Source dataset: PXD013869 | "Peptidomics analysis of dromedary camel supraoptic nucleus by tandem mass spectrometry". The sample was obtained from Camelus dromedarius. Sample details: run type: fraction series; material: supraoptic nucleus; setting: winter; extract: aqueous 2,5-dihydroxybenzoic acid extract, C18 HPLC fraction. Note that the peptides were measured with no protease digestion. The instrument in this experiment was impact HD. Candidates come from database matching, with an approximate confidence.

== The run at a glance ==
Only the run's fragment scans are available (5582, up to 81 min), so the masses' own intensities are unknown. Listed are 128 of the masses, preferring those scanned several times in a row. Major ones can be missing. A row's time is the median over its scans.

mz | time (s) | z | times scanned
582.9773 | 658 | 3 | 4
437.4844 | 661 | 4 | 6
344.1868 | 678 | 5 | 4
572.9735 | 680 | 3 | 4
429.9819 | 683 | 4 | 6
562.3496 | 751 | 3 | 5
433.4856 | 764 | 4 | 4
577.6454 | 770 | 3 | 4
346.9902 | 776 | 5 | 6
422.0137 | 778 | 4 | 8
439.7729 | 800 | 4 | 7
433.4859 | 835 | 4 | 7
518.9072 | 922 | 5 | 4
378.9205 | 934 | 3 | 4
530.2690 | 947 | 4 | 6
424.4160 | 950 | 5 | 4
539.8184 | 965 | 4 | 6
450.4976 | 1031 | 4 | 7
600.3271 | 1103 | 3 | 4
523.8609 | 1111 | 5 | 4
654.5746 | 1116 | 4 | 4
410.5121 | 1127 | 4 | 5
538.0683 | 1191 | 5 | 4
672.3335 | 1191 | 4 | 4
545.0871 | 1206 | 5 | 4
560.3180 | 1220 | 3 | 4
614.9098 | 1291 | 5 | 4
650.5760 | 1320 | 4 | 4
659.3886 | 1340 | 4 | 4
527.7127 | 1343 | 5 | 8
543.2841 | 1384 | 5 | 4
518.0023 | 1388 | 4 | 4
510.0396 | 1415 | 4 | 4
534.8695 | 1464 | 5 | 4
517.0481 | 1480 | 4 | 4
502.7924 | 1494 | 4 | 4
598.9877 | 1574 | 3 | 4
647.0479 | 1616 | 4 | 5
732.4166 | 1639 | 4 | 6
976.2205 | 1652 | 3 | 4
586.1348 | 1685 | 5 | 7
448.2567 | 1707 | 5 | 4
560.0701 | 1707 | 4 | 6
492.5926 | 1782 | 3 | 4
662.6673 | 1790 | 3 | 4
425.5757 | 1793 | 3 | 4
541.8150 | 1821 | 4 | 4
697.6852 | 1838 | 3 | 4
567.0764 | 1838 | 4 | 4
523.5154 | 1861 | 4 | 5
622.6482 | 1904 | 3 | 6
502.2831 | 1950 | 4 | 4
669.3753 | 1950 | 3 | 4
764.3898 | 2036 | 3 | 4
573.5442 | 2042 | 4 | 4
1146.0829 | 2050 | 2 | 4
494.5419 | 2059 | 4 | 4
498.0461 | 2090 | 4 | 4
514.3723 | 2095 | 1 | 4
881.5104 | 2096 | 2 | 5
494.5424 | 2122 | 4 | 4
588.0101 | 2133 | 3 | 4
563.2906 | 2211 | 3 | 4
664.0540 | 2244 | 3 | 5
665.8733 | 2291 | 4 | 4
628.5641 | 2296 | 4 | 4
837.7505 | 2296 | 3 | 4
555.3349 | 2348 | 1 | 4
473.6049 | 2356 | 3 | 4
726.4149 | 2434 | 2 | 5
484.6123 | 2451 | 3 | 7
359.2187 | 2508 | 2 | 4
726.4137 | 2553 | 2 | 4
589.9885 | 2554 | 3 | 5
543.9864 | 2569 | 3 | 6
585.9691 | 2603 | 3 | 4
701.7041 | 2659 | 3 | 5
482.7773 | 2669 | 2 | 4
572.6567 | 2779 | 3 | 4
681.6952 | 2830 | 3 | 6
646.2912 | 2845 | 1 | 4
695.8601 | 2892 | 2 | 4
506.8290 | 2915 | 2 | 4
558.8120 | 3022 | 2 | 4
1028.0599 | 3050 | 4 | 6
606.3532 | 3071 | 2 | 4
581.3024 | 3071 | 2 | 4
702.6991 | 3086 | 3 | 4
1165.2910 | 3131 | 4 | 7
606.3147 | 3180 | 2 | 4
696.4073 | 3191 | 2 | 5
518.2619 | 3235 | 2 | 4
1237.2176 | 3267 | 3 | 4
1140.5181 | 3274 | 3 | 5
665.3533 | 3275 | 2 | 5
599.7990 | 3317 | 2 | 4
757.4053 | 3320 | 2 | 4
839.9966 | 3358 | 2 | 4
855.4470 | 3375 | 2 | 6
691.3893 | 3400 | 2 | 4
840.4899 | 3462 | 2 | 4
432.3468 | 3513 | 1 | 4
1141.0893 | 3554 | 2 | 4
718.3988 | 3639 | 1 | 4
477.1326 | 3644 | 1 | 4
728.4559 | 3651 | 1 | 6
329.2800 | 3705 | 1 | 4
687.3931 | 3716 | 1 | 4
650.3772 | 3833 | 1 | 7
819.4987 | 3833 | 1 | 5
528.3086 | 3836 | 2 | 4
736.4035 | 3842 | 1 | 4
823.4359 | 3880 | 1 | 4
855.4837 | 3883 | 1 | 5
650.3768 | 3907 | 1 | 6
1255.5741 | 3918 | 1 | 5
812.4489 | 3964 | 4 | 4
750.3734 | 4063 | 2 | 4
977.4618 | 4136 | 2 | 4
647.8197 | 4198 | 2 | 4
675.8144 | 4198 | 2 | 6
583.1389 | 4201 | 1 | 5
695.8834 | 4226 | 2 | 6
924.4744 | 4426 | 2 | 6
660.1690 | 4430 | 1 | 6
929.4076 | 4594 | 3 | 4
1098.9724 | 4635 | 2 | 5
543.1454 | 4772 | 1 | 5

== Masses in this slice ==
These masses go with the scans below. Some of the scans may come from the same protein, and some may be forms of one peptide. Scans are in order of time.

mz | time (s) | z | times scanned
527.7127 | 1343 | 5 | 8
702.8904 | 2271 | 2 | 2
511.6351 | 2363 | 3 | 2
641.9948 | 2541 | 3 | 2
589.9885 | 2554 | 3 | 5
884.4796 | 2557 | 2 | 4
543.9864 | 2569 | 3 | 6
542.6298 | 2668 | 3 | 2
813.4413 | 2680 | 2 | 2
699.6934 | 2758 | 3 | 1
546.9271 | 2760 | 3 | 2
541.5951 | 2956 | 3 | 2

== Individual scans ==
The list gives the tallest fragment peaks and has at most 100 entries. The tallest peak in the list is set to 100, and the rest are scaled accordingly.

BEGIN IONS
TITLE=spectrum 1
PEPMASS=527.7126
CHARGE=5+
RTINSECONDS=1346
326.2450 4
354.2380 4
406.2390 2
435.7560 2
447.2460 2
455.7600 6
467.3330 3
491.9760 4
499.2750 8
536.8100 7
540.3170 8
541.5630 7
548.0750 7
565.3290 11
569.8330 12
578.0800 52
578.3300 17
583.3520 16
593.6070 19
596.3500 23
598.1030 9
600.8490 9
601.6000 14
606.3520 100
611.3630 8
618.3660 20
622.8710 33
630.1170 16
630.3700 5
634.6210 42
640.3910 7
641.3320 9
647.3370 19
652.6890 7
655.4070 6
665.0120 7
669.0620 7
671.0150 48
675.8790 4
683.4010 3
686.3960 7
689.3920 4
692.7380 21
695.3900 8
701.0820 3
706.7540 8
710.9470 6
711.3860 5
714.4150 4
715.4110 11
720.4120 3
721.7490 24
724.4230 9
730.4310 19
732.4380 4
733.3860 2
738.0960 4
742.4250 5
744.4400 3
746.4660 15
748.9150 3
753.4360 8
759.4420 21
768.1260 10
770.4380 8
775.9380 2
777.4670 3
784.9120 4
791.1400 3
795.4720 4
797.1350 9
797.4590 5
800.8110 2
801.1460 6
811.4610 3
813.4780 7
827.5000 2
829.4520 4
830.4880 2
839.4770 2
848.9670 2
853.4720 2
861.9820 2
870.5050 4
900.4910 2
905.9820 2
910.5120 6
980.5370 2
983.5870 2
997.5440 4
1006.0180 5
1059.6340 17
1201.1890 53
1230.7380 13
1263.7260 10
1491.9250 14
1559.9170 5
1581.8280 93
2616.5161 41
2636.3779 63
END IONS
First choice: none found

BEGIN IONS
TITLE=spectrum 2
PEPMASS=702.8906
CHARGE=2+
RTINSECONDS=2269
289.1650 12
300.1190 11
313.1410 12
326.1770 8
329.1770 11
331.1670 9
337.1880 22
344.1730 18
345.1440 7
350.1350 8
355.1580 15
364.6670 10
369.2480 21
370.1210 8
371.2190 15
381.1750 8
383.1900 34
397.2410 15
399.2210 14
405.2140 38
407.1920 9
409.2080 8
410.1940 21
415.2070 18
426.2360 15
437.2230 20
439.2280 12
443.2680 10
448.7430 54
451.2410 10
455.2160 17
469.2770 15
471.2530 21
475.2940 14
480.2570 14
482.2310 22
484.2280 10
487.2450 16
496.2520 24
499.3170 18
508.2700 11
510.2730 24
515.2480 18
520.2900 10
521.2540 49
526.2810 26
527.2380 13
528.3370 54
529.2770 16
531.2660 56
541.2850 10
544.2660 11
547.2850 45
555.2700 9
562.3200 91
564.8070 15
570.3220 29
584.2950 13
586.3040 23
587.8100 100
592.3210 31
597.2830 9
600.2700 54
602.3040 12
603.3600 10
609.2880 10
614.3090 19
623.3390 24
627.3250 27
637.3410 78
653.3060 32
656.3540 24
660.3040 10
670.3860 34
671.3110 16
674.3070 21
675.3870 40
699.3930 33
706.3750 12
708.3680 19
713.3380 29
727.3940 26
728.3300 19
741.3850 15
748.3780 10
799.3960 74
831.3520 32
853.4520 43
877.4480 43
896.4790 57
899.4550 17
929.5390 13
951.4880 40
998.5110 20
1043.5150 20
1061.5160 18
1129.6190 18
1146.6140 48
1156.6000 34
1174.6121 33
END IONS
First choice: FKEAAKSDPSIVL
Confidence: confident, 99%
From: Hippocalcin-like protein 4 (Cadr_000013702, A0A5N4DCD0)
Annotation: internal-SDP 300.1190 | b3 405.2140 | b8^2 439.2280 | y5 528.3370 | b5-H2O 529.2770 | b10^2 531.2660 | b5 547.2850 | b11^2 587.8100 | b12^2 637.3410 | b6 675.3870 | b8 877.4480 | y9 929.5390 | b10-H2O 1043.5150 | b10 1061.5160 | y11 1129.6190 | a11 1146.6140 | b11-H2O 1156.6000 | b11 1174.6121

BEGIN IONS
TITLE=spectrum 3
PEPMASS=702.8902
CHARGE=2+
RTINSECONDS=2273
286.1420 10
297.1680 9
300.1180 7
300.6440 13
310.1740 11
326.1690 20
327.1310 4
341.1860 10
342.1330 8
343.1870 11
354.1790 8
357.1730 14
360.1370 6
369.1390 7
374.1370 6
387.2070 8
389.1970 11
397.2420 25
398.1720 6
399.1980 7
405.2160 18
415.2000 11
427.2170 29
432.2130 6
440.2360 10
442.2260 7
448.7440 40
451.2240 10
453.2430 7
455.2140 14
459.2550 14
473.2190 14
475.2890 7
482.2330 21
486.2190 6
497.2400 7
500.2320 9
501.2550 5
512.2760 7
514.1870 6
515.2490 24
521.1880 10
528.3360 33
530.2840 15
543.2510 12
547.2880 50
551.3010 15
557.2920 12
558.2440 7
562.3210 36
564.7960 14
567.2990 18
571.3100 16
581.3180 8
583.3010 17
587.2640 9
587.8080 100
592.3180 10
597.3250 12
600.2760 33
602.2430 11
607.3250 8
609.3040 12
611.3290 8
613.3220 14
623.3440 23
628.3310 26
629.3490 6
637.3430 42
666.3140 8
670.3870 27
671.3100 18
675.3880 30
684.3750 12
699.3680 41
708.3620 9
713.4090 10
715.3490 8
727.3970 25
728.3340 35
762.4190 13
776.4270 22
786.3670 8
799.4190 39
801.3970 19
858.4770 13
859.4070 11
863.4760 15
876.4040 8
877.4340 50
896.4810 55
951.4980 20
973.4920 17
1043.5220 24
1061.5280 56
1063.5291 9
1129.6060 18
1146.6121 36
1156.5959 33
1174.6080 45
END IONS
Same precursor as scan 2 and at about the same time. Recurring here: that scan's b6, b8, b10, b11, b11^2, b12^2, y5 and y11.
First choice: FKEAAKSDPSIVL
Confidence: confident, 99%
From: Hippocalcin-like protein 4 (Cadr_000013702, A0A5N4DCD0)
Annotation: internal-SDP 300.1180 | b3-H2O 387.2070 | internal-PSIV 397.2420 | b3 405.2160 | y5 528.3360 | b5 547.2880 | b11^2 587.8080 | b12-H2O^2 628.3310 | y12^2 629.3490 | b12^2 637.3430 | b6 675.3880 | b7 762.4190 | y8 858.4770 | b8 877.4340 | b10-H2O 1043.5220 | b10 1061.5280 | y11 1129.6060 | a11 1146.6121 | b11-H2O 1156.5959 | b11 1174.6080

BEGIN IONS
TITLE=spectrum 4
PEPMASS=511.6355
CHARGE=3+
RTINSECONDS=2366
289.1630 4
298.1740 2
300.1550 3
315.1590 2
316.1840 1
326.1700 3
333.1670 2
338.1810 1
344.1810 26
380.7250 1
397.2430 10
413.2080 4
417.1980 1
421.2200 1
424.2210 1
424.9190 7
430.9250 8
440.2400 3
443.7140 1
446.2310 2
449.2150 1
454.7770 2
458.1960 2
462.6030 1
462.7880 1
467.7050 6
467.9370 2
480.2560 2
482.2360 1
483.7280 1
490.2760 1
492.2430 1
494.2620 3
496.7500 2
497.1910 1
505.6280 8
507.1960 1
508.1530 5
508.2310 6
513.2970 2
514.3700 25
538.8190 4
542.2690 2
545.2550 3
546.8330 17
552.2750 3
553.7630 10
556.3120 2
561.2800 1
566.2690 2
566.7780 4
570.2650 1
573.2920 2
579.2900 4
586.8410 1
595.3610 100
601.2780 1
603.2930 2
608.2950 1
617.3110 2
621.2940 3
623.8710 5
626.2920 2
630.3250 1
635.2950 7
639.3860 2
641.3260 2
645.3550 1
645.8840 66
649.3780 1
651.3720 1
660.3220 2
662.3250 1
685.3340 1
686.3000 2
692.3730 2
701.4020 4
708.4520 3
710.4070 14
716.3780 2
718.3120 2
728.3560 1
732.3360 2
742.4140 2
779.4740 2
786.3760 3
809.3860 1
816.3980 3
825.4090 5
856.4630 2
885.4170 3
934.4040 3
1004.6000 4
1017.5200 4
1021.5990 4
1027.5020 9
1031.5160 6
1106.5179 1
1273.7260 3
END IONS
First choice: LETPAPQAPARRLL
Confidence: fairly confident, 90%
From: ProSAAS (ProSAAS, A0A5N4C195)
Annotation: a3 316.1840 | b3-H2O 326.1700 | b3 344.1810 | y11^3 397.2430 | y12^3 430.9250 | y8^2 462.7880 | b5-H2O 494.2620 | precursor-H2O^3 505.6280 | y10^2 546.8330 | y11-NH3^2 586.8410 | y11^2 595.3610 | y12^2 645.8840 | b13^2 701.4020 | y6-NH3 708.4520 | y13^2 710.4070 | y9-NH3 1004.6000 | y12-NH3 1273.7260

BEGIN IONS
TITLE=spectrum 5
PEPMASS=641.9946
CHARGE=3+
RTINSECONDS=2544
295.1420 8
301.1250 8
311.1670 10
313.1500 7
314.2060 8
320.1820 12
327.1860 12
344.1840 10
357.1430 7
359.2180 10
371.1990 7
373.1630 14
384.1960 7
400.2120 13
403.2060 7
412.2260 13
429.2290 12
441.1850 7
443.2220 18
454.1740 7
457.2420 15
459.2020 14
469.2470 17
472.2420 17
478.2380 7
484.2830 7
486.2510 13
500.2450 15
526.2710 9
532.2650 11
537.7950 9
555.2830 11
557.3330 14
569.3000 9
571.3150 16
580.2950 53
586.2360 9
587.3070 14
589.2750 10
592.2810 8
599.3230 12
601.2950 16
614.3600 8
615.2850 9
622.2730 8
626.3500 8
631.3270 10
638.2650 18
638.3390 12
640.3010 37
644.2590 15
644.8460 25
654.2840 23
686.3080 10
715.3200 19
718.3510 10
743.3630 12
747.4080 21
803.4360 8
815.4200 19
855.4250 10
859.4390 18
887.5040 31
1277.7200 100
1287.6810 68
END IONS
First choice: TIEDKLDTKHYPYIST
Confidence: confident, 99%
From: Syntaxin-binding protein 1 (Cadr_000016270, A0A5N4EAD4)
Annotation: y3 320.1820 | b3 344.1840 | b4 459.2020 | y9^2 555.2830 | b5-H2O 569.3000 | y5 580.2950 | b5 587.3070 | y6 743.3630 | b7 815.4200 | y14^2 855.4250 | b14^2 859.4390

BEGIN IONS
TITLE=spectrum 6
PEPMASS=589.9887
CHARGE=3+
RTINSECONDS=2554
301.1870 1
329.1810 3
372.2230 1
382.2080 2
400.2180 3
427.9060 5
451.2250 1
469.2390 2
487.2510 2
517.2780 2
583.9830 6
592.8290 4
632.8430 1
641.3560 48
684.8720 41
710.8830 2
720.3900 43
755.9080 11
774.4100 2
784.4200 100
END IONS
First choice: SLGAASPPLAEAGAPRRF
Confidence: fairly confident, 90%
From: ProSAAS (ProSAAS, A0A5N4C195)
Annotation: a4 301.1870 | b4 329.1810 | a5 372.2230 | b5-H2O 382.2080 | b5 400.2180 | b6-H2O 469.2390 | b6 487.2510 | precursor-H2O^3 583.9830 | y11^2 592.8290 | y12-NH3^2 632.8430 | y12^2 641.3560 | y13^2 684.8720 | y14^2 720.3900 | y15^2 755.9080 | y16^2 784.4200

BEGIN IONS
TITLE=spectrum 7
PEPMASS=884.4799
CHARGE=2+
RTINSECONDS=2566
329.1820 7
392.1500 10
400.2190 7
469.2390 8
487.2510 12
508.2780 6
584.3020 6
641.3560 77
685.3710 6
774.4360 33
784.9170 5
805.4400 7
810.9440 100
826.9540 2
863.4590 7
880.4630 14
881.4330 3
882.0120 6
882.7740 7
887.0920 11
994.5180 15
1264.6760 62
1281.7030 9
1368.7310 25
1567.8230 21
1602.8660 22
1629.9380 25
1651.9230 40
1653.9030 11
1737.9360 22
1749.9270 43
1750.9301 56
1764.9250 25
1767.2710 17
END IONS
Same neutral mass as scan 6, in a different charge state and at about the same time. The peaks in common include that scan's b4, b5, b6 and y12^2.
First choice: SLGAASPPLAEAGAPRRF
Confidence: fairly confident, 90%
From: ProSAAS (ProSAAS, A0A5N4C195)
Annotation: b4 329.1820 | b5 400.2190 | b6-H2O 469.2390 | b6 487.2510 | internal-PPLAE 508.2780 | b7 584.3020 | y12^2 641.3560 | y7 774.4360 | b11 994.5180 | y12-NH3 1264.6760 | y12 1281.7030 | y13 1368.7310 | y16 1567.8230 | b17 1602.8660

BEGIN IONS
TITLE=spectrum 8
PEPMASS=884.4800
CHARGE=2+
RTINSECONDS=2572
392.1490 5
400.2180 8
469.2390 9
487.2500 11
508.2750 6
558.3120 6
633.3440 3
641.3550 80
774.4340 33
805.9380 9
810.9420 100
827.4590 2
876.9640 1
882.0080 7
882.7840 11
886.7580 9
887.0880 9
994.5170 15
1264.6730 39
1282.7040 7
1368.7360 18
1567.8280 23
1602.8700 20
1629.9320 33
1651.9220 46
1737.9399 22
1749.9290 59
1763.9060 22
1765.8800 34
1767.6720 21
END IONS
The same precursor as scan 7 and at about the same time. Shared peaks include scan 7's b5, b6, b11, b17, y7, y12^2, y13 and y16.
First choice: SLGAASPPLAEAGAPRRF
Confidence: fairly confident, 90%
From: ProSAAS (ProSAAS, A0A5N4C195)
Annotation: b5 400.2180 | b6-H2O 469.2390 | b6 487.2500 | internal-PPLAE 508.2750 | y4-NH3 558.3120 | y12^2 641.3550 | y7 774.4340 | b11 994.5170 | y12-NH3 1264.6730 | y13 1368.7360 | y16 1567.8280 | b17 1602.8700

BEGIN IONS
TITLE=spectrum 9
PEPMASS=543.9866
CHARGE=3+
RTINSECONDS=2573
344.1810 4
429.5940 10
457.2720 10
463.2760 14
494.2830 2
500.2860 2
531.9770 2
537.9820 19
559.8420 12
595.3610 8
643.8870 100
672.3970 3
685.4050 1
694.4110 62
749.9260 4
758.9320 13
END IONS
Compared with scan 4, the neutral mass is about 97.05 Da heavier. Recurring here: that scan's b3. Moved by the same mass, divided by the ion's charge: that scan's y10^2 to 595.3610 (y11^2 here), y11^2 to 643.8870 (y12^2 here), y11^3 to 429.5940 (y12^3 here), y12^2 to 694.4110 (y13^2 here), y12^3 to 463.2760 (y13^3 here).
First choice: LETPAPQAPARRLLP
Confidence: fairly confident, 90%
From: ProSAAS (ProSAAS, A0A5N4C195)
Annotation: b3 344.1810 | y12^3 429.5940 | y13^3 463.2760 | precursor-H2O^3 537.9820 | y10^2 559.8420 | y11^2 595.3610 | y12^2 643.8870 | y13-H2O^2 685.4050 | y13^2 694.4110 | y14-H2O^2 749.9260 | y14^2 758.9320

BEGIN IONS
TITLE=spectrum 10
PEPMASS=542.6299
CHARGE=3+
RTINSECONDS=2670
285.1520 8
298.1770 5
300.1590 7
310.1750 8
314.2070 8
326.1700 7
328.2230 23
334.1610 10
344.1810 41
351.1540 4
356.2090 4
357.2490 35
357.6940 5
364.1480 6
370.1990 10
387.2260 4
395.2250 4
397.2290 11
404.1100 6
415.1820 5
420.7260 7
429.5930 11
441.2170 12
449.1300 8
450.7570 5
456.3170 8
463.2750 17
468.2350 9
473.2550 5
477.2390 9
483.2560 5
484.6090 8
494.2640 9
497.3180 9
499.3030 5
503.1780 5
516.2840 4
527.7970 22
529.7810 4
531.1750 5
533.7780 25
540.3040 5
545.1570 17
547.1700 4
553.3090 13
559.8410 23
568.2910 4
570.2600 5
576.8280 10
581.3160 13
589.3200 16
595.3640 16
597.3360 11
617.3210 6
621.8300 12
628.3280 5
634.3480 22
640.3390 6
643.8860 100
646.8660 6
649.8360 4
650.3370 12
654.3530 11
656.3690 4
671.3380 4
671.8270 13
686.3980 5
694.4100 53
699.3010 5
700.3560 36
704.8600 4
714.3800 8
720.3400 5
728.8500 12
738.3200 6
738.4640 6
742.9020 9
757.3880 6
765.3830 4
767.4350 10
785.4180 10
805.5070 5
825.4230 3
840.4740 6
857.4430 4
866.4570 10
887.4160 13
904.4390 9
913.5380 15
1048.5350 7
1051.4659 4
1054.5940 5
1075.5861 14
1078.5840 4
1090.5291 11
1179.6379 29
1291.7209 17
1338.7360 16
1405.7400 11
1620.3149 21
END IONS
First choice: LITPSEKSVHSLISD
Confidence: fairly confident, 90%
From: Syntaxin-binding protein 1 (Cadr_000016270, A0A5N4EAD4)
Annotation: b3 328.2230 | y3 334.1610 | b11-H2O^2 581.3160 | b12^2 646.8660 | y12^2 649.8360 | y6 671.3380 | b13-H2O^2 694.4100 | y13^2 700.3560 | y8 857.4430 | b10-NH3 1075.5861 | b11 1179.6379

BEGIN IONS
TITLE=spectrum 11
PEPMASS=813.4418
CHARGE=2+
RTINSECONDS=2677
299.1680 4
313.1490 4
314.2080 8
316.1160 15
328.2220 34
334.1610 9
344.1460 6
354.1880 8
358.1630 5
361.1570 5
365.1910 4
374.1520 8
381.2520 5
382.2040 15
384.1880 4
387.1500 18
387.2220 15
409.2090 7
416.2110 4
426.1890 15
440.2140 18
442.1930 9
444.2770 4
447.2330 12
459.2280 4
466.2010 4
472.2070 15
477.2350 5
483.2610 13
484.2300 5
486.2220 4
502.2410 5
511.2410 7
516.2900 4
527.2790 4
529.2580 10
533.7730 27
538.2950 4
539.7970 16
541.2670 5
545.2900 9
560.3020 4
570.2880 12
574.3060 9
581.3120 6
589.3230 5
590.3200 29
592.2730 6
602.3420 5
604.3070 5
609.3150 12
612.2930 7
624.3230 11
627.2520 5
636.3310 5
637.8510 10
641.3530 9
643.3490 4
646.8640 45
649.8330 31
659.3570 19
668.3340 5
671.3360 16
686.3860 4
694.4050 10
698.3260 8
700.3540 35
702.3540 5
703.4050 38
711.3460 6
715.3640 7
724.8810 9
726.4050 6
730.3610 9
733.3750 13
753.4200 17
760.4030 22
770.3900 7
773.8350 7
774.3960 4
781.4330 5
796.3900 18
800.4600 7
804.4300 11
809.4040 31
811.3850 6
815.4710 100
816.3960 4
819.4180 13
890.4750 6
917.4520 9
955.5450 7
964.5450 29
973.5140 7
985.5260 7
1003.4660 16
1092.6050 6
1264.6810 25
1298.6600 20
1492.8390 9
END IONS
Same neutral mass as scan 10, at another charge and at about the same time. The peaks in common include that scan's b3, b12^2, y3, y6, y12^2 and y13^2.
First choice: LITPSEKSVHSLISD
Confidence: confident, 99%
From: Syntaxin-binding protein 1 (Cadr_000016270, A0A5N4EAD4)
Annotation: internal-SLI 314.2080 | b3 328.2220 | y3 334.1610 | internal-PSEKS 529.2580 | b10-NH3^2 538.2950 | b11-H2O^2 581.3120 | b11^2 590.3200 | b6 641.3530 | b12^2 646.8640 | y12^2 649.8330 | y6 671.3360 | b13-H2O^2 694.4050 | y13^2 700.3540 | b13^2 703.4050 | precursor-H2O^2 804.4300 | b9 955.5450 | y9 985.5260 | b10 1092.6050 | y12 1298.6600 | b14 1492.8390

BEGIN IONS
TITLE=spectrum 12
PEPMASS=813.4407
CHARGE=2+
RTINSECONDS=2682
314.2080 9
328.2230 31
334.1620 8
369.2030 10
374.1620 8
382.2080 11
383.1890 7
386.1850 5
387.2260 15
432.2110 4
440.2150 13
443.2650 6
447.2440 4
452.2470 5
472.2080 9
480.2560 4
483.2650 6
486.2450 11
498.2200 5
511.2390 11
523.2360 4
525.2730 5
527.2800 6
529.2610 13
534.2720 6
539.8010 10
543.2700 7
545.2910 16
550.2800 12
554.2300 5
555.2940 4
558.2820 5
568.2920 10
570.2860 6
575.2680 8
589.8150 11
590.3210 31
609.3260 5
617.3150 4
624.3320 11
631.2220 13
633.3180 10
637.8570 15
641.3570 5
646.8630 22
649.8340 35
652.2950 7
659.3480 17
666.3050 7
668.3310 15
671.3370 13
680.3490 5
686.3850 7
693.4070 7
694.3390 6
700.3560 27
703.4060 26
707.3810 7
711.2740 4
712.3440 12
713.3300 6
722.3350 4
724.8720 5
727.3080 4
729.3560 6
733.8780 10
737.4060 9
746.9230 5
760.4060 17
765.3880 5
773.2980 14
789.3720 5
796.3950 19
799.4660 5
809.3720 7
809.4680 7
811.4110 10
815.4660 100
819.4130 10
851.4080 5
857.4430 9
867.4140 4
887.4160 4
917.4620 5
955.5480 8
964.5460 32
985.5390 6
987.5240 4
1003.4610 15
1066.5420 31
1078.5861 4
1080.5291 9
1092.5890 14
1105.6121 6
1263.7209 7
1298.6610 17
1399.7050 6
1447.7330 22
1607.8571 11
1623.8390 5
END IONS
Same neutral mass as scan 10, at another charge and at about the same time. The peaks in common include that scan's b3, b12^2, y3, y6, y8, y12^2 and y13^2.
First choice: LITPSEKSVHSLISD
Confidence: confident, 99%
From: Syntaxin-binding protein 1 (Cadr_000016270, A0A5N4EAD4)
Annotation: internal-SLI 314.2080 | b3 328.2230 | y3 334.1620 | internal-SEKS 432.2110 | y4 447.2440 | internal-PSEKS 529.2610 | y5 534.2720 | b11^2 590.3210 | b12-H2O^2 637.8570 | b6 641.3570 | b12^2 646.8630 | y12^2 649.8340 | y6 671.3370 | y13^2 700.3560 | b13^2 703.4060 | b14^2 746.9230 | y8 857.4430 | b9 955.5480 | y9 985.5390 | y12 1298.6610 | y13 1399.7050

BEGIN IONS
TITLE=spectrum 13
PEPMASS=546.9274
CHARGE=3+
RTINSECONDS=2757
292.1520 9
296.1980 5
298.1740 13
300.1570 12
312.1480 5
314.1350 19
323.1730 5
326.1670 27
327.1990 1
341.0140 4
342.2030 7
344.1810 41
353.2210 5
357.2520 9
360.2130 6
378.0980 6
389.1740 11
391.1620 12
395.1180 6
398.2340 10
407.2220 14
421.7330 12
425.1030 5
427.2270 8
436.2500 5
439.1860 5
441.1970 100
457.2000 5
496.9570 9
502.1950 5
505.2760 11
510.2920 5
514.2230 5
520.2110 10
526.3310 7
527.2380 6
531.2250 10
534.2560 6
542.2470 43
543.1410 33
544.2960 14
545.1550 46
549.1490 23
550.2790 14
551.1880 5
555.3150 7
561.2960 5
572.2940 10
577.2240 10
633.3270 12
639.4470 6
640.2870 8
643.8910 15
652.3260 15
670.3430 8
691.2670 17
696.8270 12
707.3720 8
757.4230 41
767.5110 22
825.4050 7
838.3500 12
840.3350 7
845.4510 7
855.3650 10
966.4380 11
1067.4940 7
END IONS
First choice: KM(ox)DEGNFKTPDIDL
Confidence: fairly confident, 90%
From: Neural cell adhesion molecule 1 (Cadr_000028968, A0A5N4C8S0)
Annotation: y3-H2O 342.2030 | y3 360.2130 | b3 391.1620 | b4-H2O 502.1950 | b4 520.2110 | y5 572.2940 | b5 577.2240 | b11^2 640.2870 | b6 691.2670 | b12^2 696.8270 | b7 838.3500 | b8 966.4380 | b9 1067.4940

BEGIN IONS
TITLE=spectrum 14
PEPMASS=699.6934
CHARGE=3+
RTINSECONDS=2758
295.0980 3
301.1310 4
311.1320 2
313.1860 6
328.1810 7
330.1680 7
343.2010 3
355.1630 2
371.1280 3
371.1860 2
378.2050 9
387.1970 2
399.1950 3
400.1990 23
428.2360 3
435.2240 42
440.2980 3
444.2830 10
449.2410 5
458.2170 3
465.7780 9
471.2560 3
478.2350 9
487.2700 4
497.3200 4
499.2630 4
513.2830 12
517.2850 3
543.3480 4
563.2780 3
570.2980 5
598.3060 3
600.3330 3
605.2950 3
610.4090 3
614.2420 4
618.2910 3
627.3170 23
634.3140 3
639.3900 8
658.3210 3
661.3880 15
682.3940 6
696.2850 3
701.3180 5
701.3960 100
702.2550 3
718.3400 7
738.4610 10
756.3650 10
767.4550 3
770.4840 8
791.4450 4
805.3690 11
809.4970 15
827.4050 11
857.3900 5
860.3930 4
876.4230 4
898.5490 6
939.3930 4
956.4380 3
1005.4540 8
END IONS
First choice: ARAEAQEAEDQQARVLAQL
Confidence: confident, 99%
From: ProSAAS (ProSAAS, A0A5N4C195)
Annotation: y3-H2O 313.1860 | y4 444.2830 | b5 499.2630 | y5 543.3480 | b6 627.3170 | b7 756.3650 | y7 770.4840 | b8 827.4050 | y8 898.5490 | b9 956.4380

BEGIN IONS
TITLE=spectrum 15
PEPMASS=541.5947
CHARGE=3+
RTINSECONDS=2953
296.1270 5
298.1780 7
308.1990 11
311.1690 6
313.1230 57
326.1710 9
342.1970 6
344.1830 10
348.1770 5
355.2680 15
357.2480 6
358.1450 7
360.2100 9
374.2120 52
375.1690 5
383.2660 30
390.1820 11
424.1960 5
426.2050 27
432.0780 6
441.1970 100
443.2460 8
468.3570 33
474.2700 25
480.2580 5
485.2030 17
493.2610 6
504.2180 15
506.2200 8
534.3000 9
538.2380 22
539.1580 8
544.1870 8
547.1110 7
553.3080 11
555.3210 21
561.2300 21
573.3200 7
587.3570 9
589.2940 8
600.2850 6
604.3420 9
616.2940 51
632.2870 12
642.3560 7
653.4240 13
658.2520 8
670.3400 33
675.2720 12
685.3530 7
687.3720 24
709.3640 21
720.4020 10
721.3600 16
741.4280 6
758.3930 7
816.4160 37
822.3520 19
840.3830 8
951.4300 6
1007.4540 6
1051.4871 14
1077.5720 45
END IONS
Against scan 13, this peptide measures about 16.00 Da lighter. The peaks in common include scan 13's y3. Moved by the same mass: scan 13's b3 to 375.1690, b4 to 504.2180, b5 to 561.2300, b6 to 675.2720, b7 to 822.3520.
First choice: KMDEGNFKTPDIDL
Confidence: confident, 99%
From: Neural cell adhesion molecule 1 (Cadr_000028968, A0A5N4C8S0)
Annotation: y3-H2O 342.1970 | b3-NH3 358.1450 | y3 360.2100 | b3 375.1690 | b4 504.2180 | b5 561.2300 | y11-NH3^2 616.2940 | b11^2 632.2870 | b6-NH3 658.2520 | b6 675.2720 | b7 822.3520 | b9 1051.4871

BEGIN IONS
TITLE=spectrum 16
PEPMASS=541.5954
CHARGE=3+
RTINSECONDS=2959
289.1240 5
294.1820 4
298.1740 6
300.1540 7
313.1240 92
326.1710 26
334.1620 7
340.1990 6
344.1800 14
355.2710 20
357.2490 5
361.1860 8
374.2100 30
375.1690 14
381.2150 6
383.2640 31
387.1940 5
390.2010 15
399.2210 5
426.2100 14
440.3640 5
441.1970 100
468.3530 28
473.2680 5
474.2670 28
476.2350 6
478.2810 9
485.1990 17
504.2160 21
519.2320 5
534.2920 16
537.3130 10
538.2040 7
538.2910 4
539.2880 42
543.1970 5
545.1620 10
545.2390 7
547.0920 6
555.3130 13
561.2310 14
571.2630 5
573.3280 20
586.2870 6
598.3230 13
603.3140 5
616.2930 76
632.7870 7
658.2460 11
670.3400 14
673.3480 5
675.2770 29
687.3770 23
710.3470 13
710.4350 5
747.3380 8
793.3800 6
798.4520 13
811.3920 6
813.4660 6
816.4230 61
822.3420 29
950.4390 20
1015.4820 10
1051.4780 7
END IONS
Same precursor as scan 15 and at about the same time. Recurring here: that scan's b3, b4, b5, b6, b7 and b9.
First choice: KMDEGNFKTPDIDL
Confidence: confident, 99%
From: Neural cell adhesion molecule 1 (Cadr_000028968, A0A5N4C8S0)
Annotation: internal-PDI 326.1710 | b3 375.1690 | internal-PDID 441.1970 | internal-FKTP 474.2670 | b4 504.2160 | b5 561.2310 | y11-NH3^2 616.2930 | b6-NH3 658.2460 | y6 673.3480 | b6 675.2770 | b7 822.3420 | b8 950.4390 | b9 1051.4780

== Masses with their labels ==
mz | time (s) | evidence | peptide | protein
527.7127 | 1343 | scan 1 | unassigned | -
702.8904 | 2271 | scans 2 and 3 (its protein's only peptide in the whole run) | FKEAAKSDPSIVL | Hippocalcin-like protein 4 (A0A5N4DCD0) (rests on one peptide)
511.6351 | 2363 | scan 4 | LETPAPQAPARRLL | ProSAAS
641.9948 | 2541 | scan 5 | TIEDKLDTKHYPYIST | Syntaxin-binding protein 1 (A0A5N4EAD4)
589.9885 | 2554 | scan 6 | SLGAASPPLAEAGAPRRF | ProSAAS
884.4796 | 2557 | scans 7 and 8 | SLGAASPPLAEAGAPRRF | ProSAAS
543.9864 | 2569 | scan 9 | LETPAPQAPARRLLP | ProSAAS
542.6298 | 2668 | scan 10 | LITPSEKSVHSLISD | Syntaxin-binding protein 1 (A0A5N4EAD4)
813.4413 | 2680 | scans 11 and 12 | LITPSEKSVHSLISD | Syntaxin-binding protein 1 (A0A5N4EAD4)
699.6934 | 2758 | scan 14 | ARAEAQEAEDQQARVLAQL | ProSAAS
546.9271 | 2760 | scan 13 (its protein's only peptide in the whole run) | KM(ox)DEGNFKTPDIDL | Neural cell adhesion molecule 1 (A0A5N4C8S0) (rests on one peptide)
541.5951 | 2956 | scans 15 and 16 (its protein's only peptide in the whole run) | KMDEGNFKTPDIDL | Neural cell adhesion molecule 1 (A0A5N4C8S0) (rests on one peptide)

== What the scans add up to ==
- Scans 4, 6, 7, 8, 9 and 14: 4 peptides of ProSAAS (ProSAAS, A0A5N4C195). These scans cover residues 45-62, 94-112 and 248-262 of its 262 residues.
- Scans 5, 10, 11 and 12: 2 peptides of Syntaxin-binding protein 1 (Cadr_000016270, A0A5N4EAD4). These scans cover residues 63-77 and 476-491 of its 581 residues.